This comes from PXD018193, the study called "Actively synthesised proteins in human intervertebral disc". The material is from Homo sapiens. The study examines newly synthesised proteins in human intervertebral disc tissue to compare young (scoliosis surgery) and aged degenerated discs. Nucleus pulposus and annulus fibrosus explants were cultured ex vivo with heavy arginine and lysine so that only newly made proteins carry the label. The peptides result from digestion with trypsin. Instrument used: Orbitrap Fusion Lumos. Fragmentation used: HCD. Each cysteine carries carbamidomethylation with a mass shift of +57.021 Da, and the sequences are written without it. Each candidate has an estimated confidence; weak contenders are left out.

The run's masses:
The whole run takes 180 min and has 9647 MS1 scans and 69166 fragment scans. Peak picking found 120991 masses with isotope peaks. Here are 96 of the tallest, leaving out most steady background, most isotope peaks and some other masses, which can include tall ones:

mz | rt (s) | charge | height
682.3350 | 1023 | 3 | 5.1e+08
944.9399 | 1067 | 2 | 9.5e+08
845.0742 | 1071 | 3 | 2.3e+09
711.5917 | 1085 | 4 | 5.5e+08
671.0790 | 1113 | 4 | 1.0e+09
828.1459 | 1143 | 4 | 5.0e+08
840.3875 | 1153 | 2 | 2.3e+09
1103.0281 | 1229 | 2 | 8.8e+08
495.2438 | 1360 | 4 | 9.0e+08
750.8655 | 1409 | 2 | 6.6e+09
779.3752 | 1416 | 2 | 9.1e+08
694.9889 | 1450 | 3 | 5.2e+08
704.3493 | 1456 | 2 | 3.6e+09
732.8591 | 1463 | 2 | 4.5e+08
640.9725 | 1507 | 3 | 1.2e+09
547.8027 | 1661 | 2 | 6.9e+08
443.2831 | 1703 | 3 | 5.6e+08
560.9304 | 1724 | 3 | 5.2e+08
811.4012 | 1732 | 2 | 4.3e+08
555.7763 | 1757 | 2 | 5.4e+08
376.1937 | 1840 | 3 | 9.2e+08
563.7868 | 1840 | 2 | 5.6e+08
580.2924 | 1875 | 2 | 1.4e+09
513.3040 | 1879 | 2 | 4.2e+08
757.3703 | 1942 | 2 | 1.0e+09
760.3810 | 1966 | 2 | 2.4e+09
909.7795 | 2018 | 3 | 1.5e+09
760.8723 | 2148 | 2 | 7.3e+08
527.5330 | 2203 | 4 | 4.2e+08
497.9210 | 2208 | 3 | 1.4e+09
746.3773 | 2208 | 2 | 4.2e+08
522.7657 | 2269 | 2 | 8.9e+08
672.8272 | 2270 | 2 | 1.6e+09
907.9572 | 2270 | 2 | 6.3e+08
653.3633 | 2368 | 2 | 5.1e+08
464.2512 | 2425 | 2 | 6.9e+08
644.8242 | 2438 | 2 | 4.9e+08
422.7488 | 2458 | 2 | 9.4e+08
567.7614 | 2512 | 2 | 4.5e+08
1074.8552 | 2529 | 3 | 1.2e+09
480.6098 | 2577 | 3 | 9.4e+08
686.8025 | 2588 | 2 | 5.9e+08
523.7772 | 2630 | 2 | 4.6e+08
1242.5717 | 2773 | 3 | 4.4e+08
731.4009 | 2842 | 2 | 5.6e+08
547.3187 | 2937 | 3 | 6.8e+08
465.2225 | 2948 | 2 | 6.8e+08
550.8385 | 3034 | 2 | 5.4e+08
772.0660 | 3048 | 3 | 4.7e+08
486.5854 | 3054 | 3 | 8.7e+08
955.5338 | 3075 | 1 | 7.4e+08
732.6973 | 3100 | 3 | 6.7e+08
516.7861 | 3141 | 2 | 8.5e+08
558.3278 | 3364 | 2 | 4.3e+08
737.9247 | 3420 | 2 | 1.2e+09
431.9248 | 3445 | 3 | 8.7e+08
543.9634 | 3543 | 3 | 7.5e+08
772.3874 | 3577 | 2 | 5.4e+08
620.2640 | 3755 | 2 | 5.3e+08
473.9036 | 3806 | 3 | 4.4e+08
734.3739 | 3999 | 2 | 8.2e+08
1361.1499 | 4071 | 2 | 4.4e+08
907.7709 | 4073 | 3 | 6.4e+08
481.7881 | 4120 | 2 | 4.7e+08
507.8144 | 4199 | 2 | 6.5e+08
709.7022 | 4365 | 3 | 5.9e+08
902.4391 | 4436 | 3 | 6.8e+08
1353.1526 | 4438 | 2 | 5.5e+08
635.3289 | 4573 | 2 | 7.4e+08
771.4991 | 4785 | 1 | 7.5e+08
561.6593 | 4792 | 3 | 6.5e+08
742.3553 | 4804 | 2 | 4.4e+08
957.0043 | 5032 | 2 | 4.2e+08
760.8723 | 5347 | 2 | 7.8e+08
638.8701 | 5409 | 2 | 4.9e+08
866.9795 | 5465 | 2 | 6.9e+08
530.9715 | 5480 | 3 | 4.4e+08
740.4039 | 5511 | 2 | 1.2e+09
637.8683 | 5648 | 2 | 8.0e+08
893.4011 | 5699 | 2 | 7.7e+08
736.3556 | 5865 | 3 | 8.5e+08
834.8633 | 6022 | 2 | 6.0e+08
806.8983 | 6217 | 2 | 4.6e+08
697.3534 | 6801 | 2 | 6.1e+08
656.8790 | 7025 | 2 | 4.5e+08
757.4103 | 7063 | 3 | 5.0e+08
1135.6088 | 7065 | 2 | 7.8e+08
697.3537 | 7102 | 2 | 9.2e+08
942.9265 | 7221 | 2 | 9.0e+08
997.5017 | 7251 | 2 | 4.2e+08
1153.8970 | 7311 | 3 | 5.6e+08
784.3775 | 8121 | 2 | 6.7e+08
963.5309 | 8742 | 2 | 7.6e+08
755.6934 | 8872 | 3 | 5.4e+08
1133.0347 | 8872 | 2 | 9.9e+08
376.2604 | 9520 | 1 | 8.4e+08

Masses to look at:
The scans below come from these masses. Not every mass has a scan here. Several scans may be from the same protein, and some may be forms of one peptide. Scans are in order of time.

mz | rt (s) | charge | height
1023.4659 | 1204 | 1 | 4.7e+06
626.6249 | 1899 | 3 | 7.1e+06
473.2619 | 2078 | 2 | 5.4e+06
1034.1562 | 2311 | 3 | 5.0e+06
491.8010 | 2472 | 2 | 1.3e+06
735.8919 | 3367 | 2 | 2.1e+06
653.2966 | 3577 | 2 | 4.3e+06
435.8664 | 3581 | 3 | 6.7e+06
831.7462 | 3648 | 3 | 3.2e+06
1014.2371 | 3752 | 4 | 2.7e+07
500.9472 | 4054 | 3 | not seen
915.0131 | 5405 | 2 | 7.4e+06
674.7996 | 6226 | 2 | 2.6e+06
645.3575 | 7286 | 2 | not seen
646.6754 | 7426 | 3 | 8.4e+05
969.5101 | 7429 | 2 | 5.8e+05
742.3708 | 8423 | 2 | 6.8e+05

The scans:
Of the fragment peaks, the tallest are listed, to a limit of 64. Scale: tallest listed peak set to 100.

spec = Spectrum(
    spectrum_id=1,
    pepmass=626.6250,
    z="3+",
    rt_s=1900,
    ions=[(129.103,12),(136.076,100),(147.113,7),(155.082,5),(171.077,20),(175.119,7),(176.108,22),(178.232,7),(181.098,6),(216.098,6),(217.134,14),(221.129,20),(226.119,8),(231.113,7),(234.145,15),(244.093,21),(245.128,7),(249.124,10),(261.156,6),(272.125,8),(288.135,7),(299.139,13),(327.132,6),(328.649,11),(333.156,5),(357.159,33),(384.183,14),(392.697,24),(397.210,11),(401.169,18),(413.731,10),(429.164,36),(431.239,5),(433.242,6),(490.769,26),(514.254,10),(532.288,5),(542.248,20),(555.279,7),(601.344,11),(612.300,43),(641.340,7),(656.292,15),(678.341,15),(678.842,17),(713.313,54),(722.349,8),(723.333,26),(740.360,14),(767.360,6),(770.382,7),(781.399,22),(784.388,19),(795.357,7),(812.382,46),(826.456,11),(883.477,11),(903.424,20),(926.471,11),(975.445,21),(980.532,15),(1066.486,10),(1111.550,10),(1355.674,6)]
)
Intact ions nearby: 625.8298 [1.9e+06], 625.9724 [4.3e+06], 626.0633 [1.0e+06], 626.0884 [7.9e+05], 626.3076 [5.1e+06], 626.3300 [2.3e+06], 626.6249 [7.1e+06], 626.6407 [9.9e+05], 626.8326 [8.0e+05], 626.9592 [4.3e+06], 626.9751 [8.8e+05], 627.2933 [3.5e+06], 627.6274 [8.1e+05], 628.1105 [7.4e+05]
Ions assigned: {"147.113": "y1 +K", "261.156": "y2 +N", "433.242": "y4 +TA", "641.340": "y6 +HA", "770.382": "y7 +E", "926.471": "y9 +GV", "1111.550": "y11 +GQ", "1355.674": "y13 +PF", "678.341": "y13(2+)", "249.124": "b2 +FT", "129.103": "y1-18", "231.113": "b2-18", "288.135": "b3-18", "221.129": "a2", "678.842": "y13(2+) M+1"}
Candidate sequences:
  FTGSQ[Deamidated]PFGQGVEHATANK as its M+1 isotope (good)
Protein: Thrombospondin-1 (THBS1, P07996)

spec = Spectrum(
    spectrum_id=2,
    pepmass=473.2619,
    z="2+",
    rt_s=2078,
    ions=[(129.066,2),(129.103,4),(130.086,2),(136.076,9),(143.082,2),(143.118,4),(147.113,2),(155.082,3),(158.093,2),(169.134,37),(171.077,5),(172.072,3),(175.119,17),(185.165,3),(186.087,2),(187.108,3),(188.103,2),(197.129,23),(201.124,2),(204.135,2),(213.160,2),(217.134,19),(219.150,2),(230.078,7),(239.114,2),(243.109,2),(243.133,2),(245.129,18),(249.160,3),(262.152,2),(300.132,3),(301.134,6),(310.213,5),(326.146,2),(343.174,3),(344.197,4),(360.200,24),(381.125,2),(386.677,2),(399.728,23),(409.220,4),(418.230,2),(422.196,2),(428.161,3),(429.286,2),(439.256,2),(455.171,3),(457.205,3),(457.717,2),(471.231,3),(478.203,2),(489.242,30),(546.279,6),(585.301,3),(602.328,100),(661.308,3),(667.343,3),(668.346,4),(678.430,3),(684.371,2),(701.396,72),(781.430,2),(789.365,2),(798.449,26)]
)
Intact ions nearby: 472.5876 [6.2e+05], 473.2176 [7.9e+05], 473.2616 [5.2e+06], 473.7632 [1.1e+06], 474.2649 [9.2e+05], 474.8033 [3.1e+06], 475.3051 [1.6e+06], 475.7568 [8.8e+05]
Ions assigned: {"175.119": "y1 +R", "360.200": "y3 +GQ", "489.242": "y4 +E", "602.328": "y5 +L", "701.396": "y6 +V", "798.449": "y7 +P", "399.728": "y7(2+)", "245.129": "b2 +FP", "344.197": "b3 +V", "158.093": "y1-17", "343.174": "y3-17", "471.231": "y4-18", "585.301": "y5-17", "684.371": "y6-17", "217.134": "a2", "169.134": "internal-PV-28", "185.165": "internal-VL-28", "186.087": "internal-GQ", "197.129": "internal-PV", "213.160": "internal-VL", "243.133": "internal-LE", "310.213": "internal-PVL", "439.256": "internal-PVLE"}
Candidate sequences:
  FPVLEGQR (firm)
Protein: Sulfhydryl oxidase 1 (QSOX1, O00391)

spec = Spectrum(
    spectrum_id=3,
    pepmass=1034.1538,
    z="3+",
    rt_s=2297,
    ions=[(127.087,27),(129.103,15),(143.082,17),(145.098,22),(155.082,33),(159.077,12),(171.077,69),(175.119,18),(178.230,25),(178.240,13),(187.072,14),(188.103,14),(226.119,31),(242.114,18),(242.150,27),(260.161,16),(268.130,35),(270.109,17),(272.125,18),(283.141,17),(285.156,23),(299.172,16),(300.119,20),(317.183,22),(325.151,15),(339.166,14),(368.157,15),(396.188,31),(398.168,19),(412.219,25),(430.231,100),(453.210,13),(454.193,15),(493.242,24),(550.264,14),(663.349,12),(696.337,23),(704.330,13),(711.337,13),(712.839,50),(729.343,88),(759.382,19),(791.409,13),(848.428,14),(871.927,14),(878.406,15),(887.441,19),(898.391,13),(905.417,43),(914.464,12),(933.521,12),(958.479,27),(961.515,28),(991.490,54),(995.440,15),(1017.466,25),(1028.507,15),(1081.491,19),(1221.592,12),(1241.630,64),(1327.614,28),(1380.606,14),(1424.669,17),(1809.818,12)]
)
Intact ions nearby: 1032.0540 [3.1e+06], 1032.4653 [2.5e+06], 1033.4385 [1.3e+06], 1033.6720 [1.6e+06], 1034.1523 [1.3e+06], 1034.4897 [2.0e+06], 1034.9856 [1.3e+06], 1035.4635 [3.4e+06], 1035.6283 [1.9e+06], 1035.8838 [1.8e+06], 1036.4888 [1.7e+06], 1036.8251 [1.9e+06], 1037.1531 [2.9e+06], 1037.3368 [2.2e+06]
Ions assigned: {"260.161": "y2 +P[Oxidation]K", "317.183": "y3 +G", "430.231": "y4 +P[Oxidation]", "729.343": "y7 +P[Oxidation]GE", "914.464": "y9 +GK", "1028.507": "y10 +N", "1327.614": "y13 +P[Oxidation]GE", "1424.669": "y14 +P", "712.839": "y14(2+)", "1809.818": "y19", "905.417": "y19(2+)", "129.103": "y1-18", "242.150": "y2-18", "299.172": "y3-18", "412.219": "y4-18", "711.337": "y7-18", "704.330": "y14-17(2+)", "268.130": "internal-GPP[Oxidation]", "272.125": "internal-P[Oxidation]GT", "283.141": "internal-GPQ", "300.119": "internal-P[Oxidation]GE", "325.151": "internal-GPP[Oxidation]G", "396.188": "internal-P[Oxidation]GPQ", "453.210": "internal-P[Oxidation]GPQG", "493.242": "internal-PP[Oxidation]GPQ", "550.264": "internal-PP[Oxidation]GPQG"}
Candidate sequences:
  GDTGPP[Oxidation]GPQGLQGLP[Oxidation]GTGGPP[Oxidation]GENGKP[Oxidation]GEP[Oxidation]GP[Oxidation]K (speculative)
Protein: Collagen alpha-1(III) chain (COL3A1, P02461), if the peptide is right

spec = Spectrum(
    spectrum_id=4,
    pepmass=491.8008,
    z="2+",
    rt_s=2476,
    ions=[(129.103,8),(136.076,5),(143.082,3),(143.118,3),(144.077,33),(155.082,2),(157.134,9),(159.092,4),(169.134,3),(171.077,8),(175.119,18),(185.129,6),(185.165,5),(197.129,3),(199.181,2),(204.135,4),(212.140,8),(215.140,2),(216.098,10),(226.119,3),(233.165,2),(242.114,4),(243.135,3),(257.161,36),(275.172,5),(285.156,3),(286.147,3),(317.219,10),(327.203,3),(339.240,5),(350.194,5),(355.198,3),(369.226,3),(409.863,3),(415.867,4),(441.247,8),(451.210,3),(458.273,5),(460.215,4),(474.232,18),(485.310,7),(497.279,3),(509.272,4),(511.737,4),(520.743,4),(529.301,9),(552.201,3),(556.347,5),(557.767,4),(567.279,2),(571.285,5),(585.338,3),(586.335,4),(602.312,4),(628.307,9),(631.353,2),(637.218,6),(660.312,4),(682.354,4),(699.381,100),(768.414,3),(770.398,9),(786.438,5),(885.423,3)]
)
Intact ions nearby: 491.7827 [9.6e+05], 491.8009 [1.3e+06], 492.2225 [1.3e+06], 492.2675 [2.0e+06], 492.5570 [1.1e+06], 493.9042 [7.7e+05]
Ions assigned: {"275.172": "y2 +KQ", "485.310": "y4 +PL", "556.347": "y5 +A", "185.129": "b2 +AL", "257.161": "y2-18", "157.134": "a2"}
Candidate sequences:
  ALLEAPLKQ (tentative)
Protein: Latent-transforming growth factor beta-binding protein 2 (LTBP2, Q14767), if the peptide is right

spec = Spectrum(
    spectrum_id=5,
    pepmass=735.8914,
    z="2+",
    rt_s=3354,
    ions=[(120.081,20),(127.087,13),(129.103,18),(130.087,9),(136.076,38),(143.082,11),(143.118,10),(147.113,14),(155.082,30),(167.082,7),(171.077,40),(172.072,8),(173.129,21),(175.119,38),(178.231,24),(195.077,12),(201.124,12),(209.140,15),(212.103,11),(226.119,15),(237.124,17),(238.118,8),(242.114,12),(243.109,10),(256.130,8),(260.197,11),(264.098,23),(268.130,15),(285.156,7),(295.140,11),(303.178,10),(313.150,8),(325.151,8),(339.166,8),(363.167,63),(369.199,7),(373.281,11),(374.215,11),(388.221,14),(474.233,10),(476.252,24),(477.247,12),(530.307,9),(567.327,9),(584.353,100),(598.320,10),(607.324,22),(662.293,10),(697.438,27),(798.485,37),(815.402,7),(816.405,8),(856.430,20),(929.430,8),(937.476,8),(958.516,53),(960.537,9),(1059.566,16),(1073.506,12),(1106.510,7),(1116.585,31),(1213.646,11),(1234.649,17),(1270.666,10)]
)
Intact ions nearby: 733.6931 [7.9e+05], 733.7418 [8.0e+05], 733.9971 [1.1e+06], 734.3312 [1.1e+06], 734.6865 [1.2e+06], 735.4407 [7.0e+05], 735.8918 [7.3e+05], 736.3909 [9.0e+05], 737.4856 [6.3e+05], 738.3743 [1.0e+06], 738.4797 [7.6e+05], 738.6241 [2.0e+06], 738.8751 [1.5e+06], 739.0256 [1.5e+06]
Ions assigned: {"175.119": "y1 +R", "303.178": "y2 +Q", "374.215": "y3 +A", "584.353": "y5 +PL", "697.438": "y6 +L", "798.485": "y7 +T", "958.516": "y8 +C", "1059.566": "y9 +T", "1116.585": "y10 +G", "1213.646": "y11 +P", "607.324": "y11(2+)", "1270.666": "y12 +G", "201.124": "b2 +SL", "567.327": "y5-17", "598.320": "y11-18(2+)", "173.129": "a2", "212.103": "internal-GPG", "238.118": "internal-PGT-18", "256.130": "internal-PGT", "313.150": "internal-GPGT"}
Candidate sequences:
  SLGPGTCTLPLAQR (firm)
Protein: Latent-transforming growth factor beta-binding protein 2 (LTBP2, Q14767)

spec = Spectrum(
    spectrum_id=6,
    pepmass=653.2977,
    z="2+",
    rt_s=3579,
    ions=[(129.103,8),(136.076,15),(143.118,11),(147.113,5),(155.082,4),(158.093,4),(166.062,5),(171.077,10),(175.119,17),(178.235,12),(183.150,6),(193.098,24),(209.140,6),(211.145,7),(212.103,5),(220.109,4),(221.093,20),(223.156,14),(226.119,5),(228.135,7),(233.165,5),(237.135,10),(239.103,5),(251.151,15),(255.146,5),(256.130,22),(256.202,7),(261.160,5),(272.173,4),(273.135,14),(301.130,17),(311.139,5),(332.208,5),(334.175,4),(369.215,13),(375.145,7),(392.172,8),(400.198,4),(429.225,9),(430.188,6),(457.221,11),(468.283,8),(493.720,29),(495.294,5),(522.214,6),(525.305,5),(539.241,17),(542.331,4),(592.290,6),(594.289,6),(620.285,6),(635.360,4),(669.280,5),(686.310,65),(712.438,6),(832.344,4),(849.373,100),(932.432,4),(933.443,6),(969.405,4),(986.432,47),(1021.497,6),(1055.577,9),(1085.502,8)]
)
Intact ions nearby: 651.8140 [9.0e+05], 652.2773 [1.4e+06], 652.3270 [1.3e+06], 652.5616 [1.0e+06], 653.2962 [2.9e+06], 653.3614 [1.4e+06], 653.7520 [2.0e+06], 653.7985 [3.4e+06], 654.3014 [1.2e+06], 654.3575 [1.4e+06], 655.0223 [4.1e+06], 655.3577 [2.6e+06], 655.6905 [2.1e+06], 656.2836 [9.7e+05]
Ions assigned: {"175.119": "y1 +R", "392.172": "y3 +GC", "539.241": "y4 +F", "686.310": "y5 +F", "849.373": "y6 +Y", "986.432": "y7 +H", "493.720": "y7(2+)", "1085.502": "y8 +V", "221.093": "b2 +GY", "457.221": "b4 +VH", "620.285": "b5 +Y", "158.093": "y1-17", "375.145": "y3-17", "522.214": "y4-17", "669.280": "y5-17", "832.344": "y6-17", "969.405": "y7-17", "193.098": "a2", "429.225": "a4", "592.290": "a5", "209.140": "internal-VH-28", "237.135": "internal-VH", "273.135": "internal-HY-28", "301.130": "internal-HY", "311.139": "internal-YF", "400.198": "internal-YVH", "136.076": "Y immonium"}
Candidate sequences:
  GYVHYFFGCR (firm)
Protein: Sulfhydryl oxidase 1 (QSOX1, O00391)
Likely also present: HLVDEPQNLIK (2+), giving y1 147.113, b2 251.151, b5 594.289, y6 712.438, b8 933.443, y9 1055.577

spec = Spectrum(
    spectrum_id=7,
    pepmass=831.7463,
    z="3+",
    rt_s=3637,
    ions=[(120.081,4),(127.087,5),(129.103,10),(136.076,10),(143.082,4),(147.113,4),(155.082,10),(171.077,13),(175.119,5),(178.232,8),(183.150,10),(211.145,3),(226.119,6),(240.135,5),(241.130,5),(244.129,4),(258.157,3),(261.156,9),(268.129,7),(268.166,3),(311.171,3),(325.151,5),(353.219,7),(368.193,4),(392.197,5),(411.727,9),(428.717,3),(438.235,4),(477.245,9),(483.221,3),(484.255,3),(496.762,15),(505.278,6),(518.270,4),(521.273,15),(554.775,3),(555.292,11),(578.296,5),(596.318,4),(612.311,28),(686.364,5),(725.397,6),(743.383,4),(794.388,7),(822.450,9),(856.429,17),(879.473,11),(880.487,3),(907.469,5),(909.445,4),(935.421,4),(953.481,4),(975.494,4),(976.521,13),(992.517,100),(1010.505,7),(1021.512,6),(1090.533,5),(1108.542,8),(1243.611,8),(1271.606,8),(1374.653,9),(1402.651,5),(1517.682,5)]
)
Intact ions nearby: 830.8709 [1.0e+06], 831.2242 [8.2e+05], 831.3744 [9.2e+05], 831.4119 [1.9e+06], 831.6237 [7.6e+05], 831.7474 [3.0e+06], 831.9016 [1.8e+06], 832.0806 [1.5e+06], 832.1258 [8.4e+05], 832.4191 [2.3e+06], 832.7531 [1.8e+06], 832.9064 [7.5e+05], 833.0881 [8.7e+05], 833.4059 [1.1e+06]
Ions assigned: {"175.119": "y1 +R", "555.292": "y5", "612.311": "y6 +G", "725.397": "y7 +I", "822.450": "y8 +P", "411.727": "y8(2+)", "879.473": "y9 +G", "992.517": "y10 +P[Oxidation]", "496.762": "y10(2+)", "155.082": "b2 +GP", "311.171": "b4 +VG", "975.494": "y10-17", "477.245": "b6-18", "127.087": "a2", "143.082": "internal-P[Oxidation]G-28", "171.077": "internal-P[Oxidation]G", "183.150": "internal-PI-28", "211.145": "internal-PI", "244.129": "internal-KD", "268.129": "internal-GPP[Oxidation]", "268.166": "internal-GPI", "325.151": "internal-GPP[Oxidation]G", "438.235": "internal-PVGPS"}
Candidate sequences:
  GPVGPSGPP[Oxidation]GKDGTSGHP[Oxidation]GPIGP[Oxidation]P[Oxidation]GPR (speculative)
Protein: Collagen alpha-1(III) chain (COL3A1, P02461), if the peptide is right

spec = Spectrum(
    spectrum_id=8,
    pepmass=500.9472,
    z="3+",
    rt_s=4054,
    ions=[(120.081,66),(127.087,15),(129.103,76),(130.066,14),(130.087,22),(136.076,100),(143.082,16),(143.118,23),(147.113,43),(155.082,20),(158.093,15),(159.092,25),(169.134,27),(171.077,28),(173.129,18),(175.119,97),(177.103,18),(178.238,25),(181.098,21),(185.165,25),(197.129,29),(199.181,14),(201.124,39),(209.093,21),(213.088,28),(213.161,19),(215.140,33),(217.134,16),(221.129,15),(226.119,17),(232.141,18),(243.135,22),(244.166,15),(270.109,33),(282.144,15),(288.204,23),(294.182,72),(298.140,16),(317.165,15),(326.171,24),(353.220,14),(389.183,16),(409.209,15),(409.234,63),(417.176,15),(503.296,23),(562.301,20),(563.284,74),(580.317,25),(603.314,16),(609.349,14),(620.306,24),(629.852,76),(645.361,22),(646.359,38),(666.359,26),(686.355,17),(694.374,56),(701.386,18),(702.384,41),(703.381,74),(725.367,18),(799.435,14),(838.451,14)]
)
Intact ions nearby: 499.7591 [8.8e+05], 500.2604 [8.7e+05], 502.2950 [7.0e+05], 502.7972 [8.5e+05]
Ions assigned: {"175.119": "y1 +R", "181.098": "y3(2+) +GQ[Deamidated]", "603.314": "y5 +LE", "580.317": "y10(2+)", "629.852": "y11(2+) +V", "694.374": "y12(2+) +E", "243.135": "b2 +IE", "158.093": "y1-17", "215.140": "a2", "120.081": "F immonium"}
Candidate sequences:
  IEVGRFPVLEGQ[Deamidated]R (good)
Protein: Sulfhydryl oxidase 1 (QSOX1, O00391)

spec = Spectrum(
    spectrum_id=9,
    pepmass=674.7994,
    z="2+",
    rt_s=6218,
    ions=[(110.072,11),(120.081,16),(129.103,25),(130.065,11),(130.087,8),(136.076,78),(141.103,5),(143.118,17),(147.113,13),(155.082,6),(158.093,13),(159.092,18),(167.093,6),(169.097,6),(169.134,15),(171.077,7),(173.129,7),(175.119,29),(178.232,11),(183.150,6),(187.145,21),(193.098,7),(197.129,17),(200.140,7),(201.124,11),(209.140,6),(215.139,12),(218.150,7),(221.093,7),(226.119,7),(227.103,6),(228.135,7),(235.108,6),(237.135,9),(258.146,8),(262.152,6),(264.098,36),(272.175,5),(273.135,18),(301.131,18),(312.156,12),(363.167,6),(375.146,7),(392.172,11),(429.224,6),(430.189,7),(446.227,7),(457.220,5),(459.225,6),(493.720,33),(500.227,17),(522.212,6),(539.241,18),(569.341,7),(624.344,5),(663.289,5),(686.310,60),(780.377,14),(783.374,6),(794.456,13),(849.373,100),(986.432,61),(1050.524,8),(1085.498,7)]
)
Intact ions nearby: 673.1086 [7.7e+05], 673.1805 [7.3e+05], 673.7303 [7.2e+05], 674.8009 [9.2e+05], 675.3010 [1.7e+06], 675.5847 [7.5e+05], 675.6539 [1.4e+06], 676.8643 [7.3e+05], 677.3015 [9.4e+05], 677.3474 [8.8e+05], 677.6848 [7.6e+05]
Relative to scan 6, this peptide measures about 43.00 Da heavier. Recurring here: that scan's y1, y3, y4, y5, y6, y7, y7(2+) and y8. Shifted by that mass: scan 6's b2 to 264.098, b4 to 500.227, b5 to 663.289.
Ions assigned: {"175.119": "y1 +R", "392.172": "y3 +GC", "539.241": "y4 +F", "686.310": "y5 +F", "849.373": "y6 +Y", "986.432": "y7 +H", "493.720": "y7(2+)", "1085.498": "y8 +V", "264.098": "b2 +[Carbamyl]-GY", "363.167": "b3 +V", "500.227": "b4 +H", "663.289": "b5 +Y", "158.093": "y1-17", "375.146": "y3-17", "522.212": "y4-17", "209.140": "internal-VH-28", "237.135": "internal-VH", "273.135": "internal-HY-28", "301.131": "internal-HY", "110.072": "H immonium", "120.081": "F immonium", "136.076": "Y immonium"}
Candidate sequences:
  [Carbamyl]-GYVHYFFGCR (good)
Protein: Sulfhydryl oxidase 1 (QSOX1, O00391)

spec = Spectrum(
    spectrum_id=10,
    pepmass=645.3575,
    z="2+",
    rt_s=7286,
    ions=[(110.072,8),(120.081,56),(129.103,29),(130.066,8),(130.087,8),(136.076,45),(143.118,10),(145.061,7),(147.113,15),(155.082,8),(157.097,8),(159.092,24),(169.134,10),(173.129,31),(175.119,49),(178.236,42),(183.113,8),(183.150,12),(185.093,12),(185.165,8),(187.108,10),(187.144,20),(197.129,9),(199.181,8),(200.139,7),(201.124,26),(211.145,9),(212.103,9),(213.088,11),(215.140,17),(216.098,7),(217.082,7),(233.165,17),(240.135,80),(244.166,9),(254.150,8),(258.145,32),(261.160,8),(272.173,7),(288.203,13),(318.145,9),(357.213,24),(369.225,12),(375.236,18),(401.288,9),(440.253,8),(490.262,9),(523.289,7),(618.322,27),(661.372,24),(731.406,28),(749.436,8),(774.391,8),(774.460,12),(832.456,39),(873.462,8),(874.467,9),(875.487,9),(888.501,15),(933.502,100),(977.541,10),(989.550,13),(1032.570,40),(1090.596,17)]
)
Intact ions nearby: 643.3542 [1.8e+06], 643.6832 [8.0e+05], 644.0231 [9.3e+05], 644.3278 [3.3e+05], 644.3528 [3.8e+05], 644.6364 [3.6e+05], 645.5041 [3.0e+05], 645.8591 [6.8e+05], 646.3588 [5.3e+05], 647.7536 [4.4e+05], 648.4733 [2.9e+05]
Ions assigned: {"175.119": "y1 +R", "288.203": "y2 +I", "375.236": "y3 +S", "490.262": "y4 +D", "618.322": "y5 +Q", "731.406": "y6 +L", "832.456": "y7 +T", "933.502": "y8 +T", "1032.570": "y9 +V", "145.061": "b1 +[Carbamyl]-T", "258.145": "b2 +I", "357.213": "b3 +V", "240.135": "b2-18", "440.253": "b4-18", "173.129": "internal-VT-28", "183.113": "internal-VT-18", "187.144": "internal-TL-28", "197.129": "internal-TL-18", "201.124": "internal-VT", "215.140": "internal-TL"}
Candidate sequences:
  [Carbamyl]-TIVTTLQDSIR (good)
Protein: Thrombospondin-1 (THBS1, P07996)

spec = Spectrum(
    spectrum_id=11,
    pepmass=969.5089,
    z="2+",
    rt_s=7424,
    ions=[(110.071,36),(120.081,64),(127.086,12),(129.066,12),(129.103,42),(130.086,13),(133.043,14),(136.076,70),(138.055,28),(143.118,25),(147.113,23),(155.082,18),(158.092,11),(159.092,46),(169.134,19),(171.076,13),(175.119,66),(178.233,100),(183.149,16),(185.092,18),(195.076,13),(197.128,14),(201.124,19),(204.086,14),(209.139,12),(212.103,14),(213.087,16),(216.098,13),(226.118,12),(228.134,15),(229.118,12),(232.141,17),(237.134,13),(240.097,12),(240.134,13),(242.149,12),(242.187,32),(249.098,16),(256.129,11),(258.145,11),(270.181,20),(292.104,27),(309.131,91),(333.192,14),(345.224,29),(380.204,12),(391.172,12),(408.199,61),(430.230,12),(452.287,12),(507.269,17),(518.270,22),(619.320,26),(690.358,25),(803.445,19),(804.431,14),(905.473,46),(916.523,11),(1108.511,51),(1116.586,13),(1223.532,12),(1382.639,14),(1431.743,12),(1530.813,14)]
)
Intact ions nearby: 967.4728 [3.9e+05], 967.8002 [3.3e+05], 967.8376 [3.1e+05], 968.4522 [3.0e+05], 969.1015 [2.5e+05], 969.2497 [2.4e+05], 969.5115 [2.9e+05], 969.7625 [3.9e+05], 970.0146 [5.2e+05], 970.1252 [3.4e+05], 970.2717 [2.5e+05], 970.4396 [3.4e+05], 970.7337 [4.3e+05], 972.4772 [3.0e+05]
Ions assigned: {"147.113": "y1 +K", "333.192": "y2 +W", "518.270": "y4 +GQ", "619.320": "y5 +T", "690.358": "y6 +A", "803.445": "y7 +L", "916.523": "y8 +L", "1431.743": "y13", "1530.813": "y14 +V", "309.131": "b2 +[Carbamyl]-QH", "408.199": "b3 +V", "507.269": "b4 +V", "129.103": "y1-18", "130.086": "y1-17", "292.104": "b2-17", "391.172": "b3-17", "380.204": "a3", "110.071": "H immonium", "159.092": "W immonium"}
Candidate sequences:
  [Carbamyl]-QHVVSVEEALLATGQWK (good)
Protein: Thrombospondin-1 (THBS1, P07996)

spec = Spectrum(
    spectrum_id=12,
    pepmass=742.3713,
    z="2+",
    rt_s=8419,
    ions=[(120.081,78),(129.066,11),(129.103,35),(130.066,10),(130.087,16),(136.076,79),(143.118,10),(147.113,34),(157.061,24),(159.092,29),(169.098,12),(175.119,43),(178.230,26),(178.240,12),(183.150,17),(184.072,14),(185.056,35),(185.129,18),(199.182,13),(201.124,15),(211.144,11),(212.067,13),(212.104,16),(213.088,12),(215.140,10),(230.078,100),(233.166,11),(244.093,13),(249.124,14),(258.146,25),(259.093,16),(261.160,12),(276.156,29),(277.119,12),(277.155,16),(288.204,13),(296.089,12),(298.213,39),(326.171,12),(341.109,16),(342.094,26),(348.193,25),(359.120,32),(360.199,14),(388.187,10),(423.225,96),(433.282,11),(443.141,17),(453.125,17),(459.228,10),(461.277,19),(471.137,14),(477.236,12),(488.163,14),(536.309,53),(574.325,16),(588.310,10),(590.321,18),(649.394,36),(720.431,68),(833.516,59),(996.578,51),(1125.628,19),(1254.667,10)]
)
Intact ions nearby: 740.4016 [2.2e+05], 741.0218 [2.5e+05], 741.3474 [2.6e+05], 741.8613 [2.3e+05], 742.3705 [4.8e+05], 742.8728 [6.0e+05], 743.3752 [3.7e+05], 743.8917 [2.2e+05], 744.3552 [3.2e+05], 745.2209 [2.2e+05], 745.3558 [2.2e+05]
Ions assigned: {"147.113": "y1 +K", "276.156": "y2 +E", "423.225": "y3 +F", "536.309": "y4 +I", "649.394": "y5 +L", "720.431": "y6 +A", "833.516": "y7 +L", "996.578": "y8 +Y", "1125.628": "y9 +E", "1254.667": "y10 +E", "230.078": "b2 +NN[Deamidated]", "359.120": "b3 +E", "488.163": "b4 +E", "129.103": "y1-18", "130.087": "y1-17", "258.146": "y2-18", "212.067": "b2-18", "341.109": "b3-18", "342.094": "b3-17", "471.137": "b4-17", "185.129": "internal-LA", "233.166": "internal-IF-28", "249.124": "internal-FE-28", "259.093": "internal-EE", "261.160": "internal-IF", "277.119": "internal-FE", "277.155": "internal-YL", "298.213": "internal-LAL", "348.193": "internal-YLA", "461.277": "internal-YLAL", "477.236": "internal-EYLA", "120.081": "F immonium", "136.076": "Y immonium"}
Candidate sequences:
  NN[Deamidated]EEYLALIFEK (good)
  N[Deamidated]NEEYLALIFEK (speculative)
Too few site-determining ions to place the modification firmly.
Protein: Sulfhydryl oxidase 1 (QSOX1, O00391)

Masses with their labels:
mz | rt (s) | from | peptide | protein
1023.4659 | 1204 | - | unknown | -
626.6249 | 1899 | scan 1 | FTGSQ[Deamidated]PFGQGVEHATANK as its M+1 isotope | THBS1
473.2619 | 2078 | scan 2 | FPVLEGQR | QSOX1
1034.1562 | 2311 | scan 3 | GDTGPP[Oxidation]GPQGLQGLP[Oxidation]GTGGPP[Oxidation]GENGKP[Oxidation]GEP[Oxidation]GP[Oxidation]K (only a guess) | COL3A1, if the peptide is right
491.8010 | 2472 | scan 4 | ALLEAPLKQ (only a guess) | LTBP2, if the peptide is right
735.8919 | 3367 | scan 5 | SLGPGTCTLPLAQR | LTBP2
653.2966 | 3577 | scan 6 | GYVHYFFGCR | QSOX1
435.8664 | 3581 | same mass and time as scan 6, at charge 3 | GYVHYFFGCR | QSOX1
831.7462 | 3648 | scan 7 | GPVGPSGPP[Oxidation]GKDGTSGHP[Oxidation]GPIGP[Oxidation]P[Oxidation]GPR (only a guess) | COL3A1, if the peptide is right
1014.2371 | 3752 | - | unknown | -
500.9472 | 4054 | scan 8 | IEVGRFPVLEGQ[Deamidated]R | QSOX1
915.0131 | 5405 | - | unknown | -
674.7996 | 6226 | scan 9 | [Carbamyl]-GYVHYFFGCR | QSOX1
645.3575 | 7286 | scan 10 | [Carbamyl]-TIVTTLQDSIR | THBS1
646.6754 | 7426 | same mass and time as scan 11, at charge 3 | [Carbamyl]-QHVVSVEEALLATGQWK | THBS1
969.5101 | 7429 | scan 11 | [Carbamyl]-QHVVSVEEALLATGQWK | THBS1
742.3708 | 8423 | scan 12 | NN[Deamidated]EEYLALIFEK (site uncertain) | QSOX1

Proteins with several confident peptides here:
- Scans 1, 10 and 11: 3 peptides of Thrombospondin-1 (THBS1, P07996). These scans cover residues 138-154, 289-299 and 624-641 of its 1170 residues.
- Scans 2, 6, 8, 9 and 12: 4 peptides of Sulfhydryl oxidase 1 (QSOX1, O00391). These scans cover residues 183-194, 314-326 and 441-450 of its 747 residues.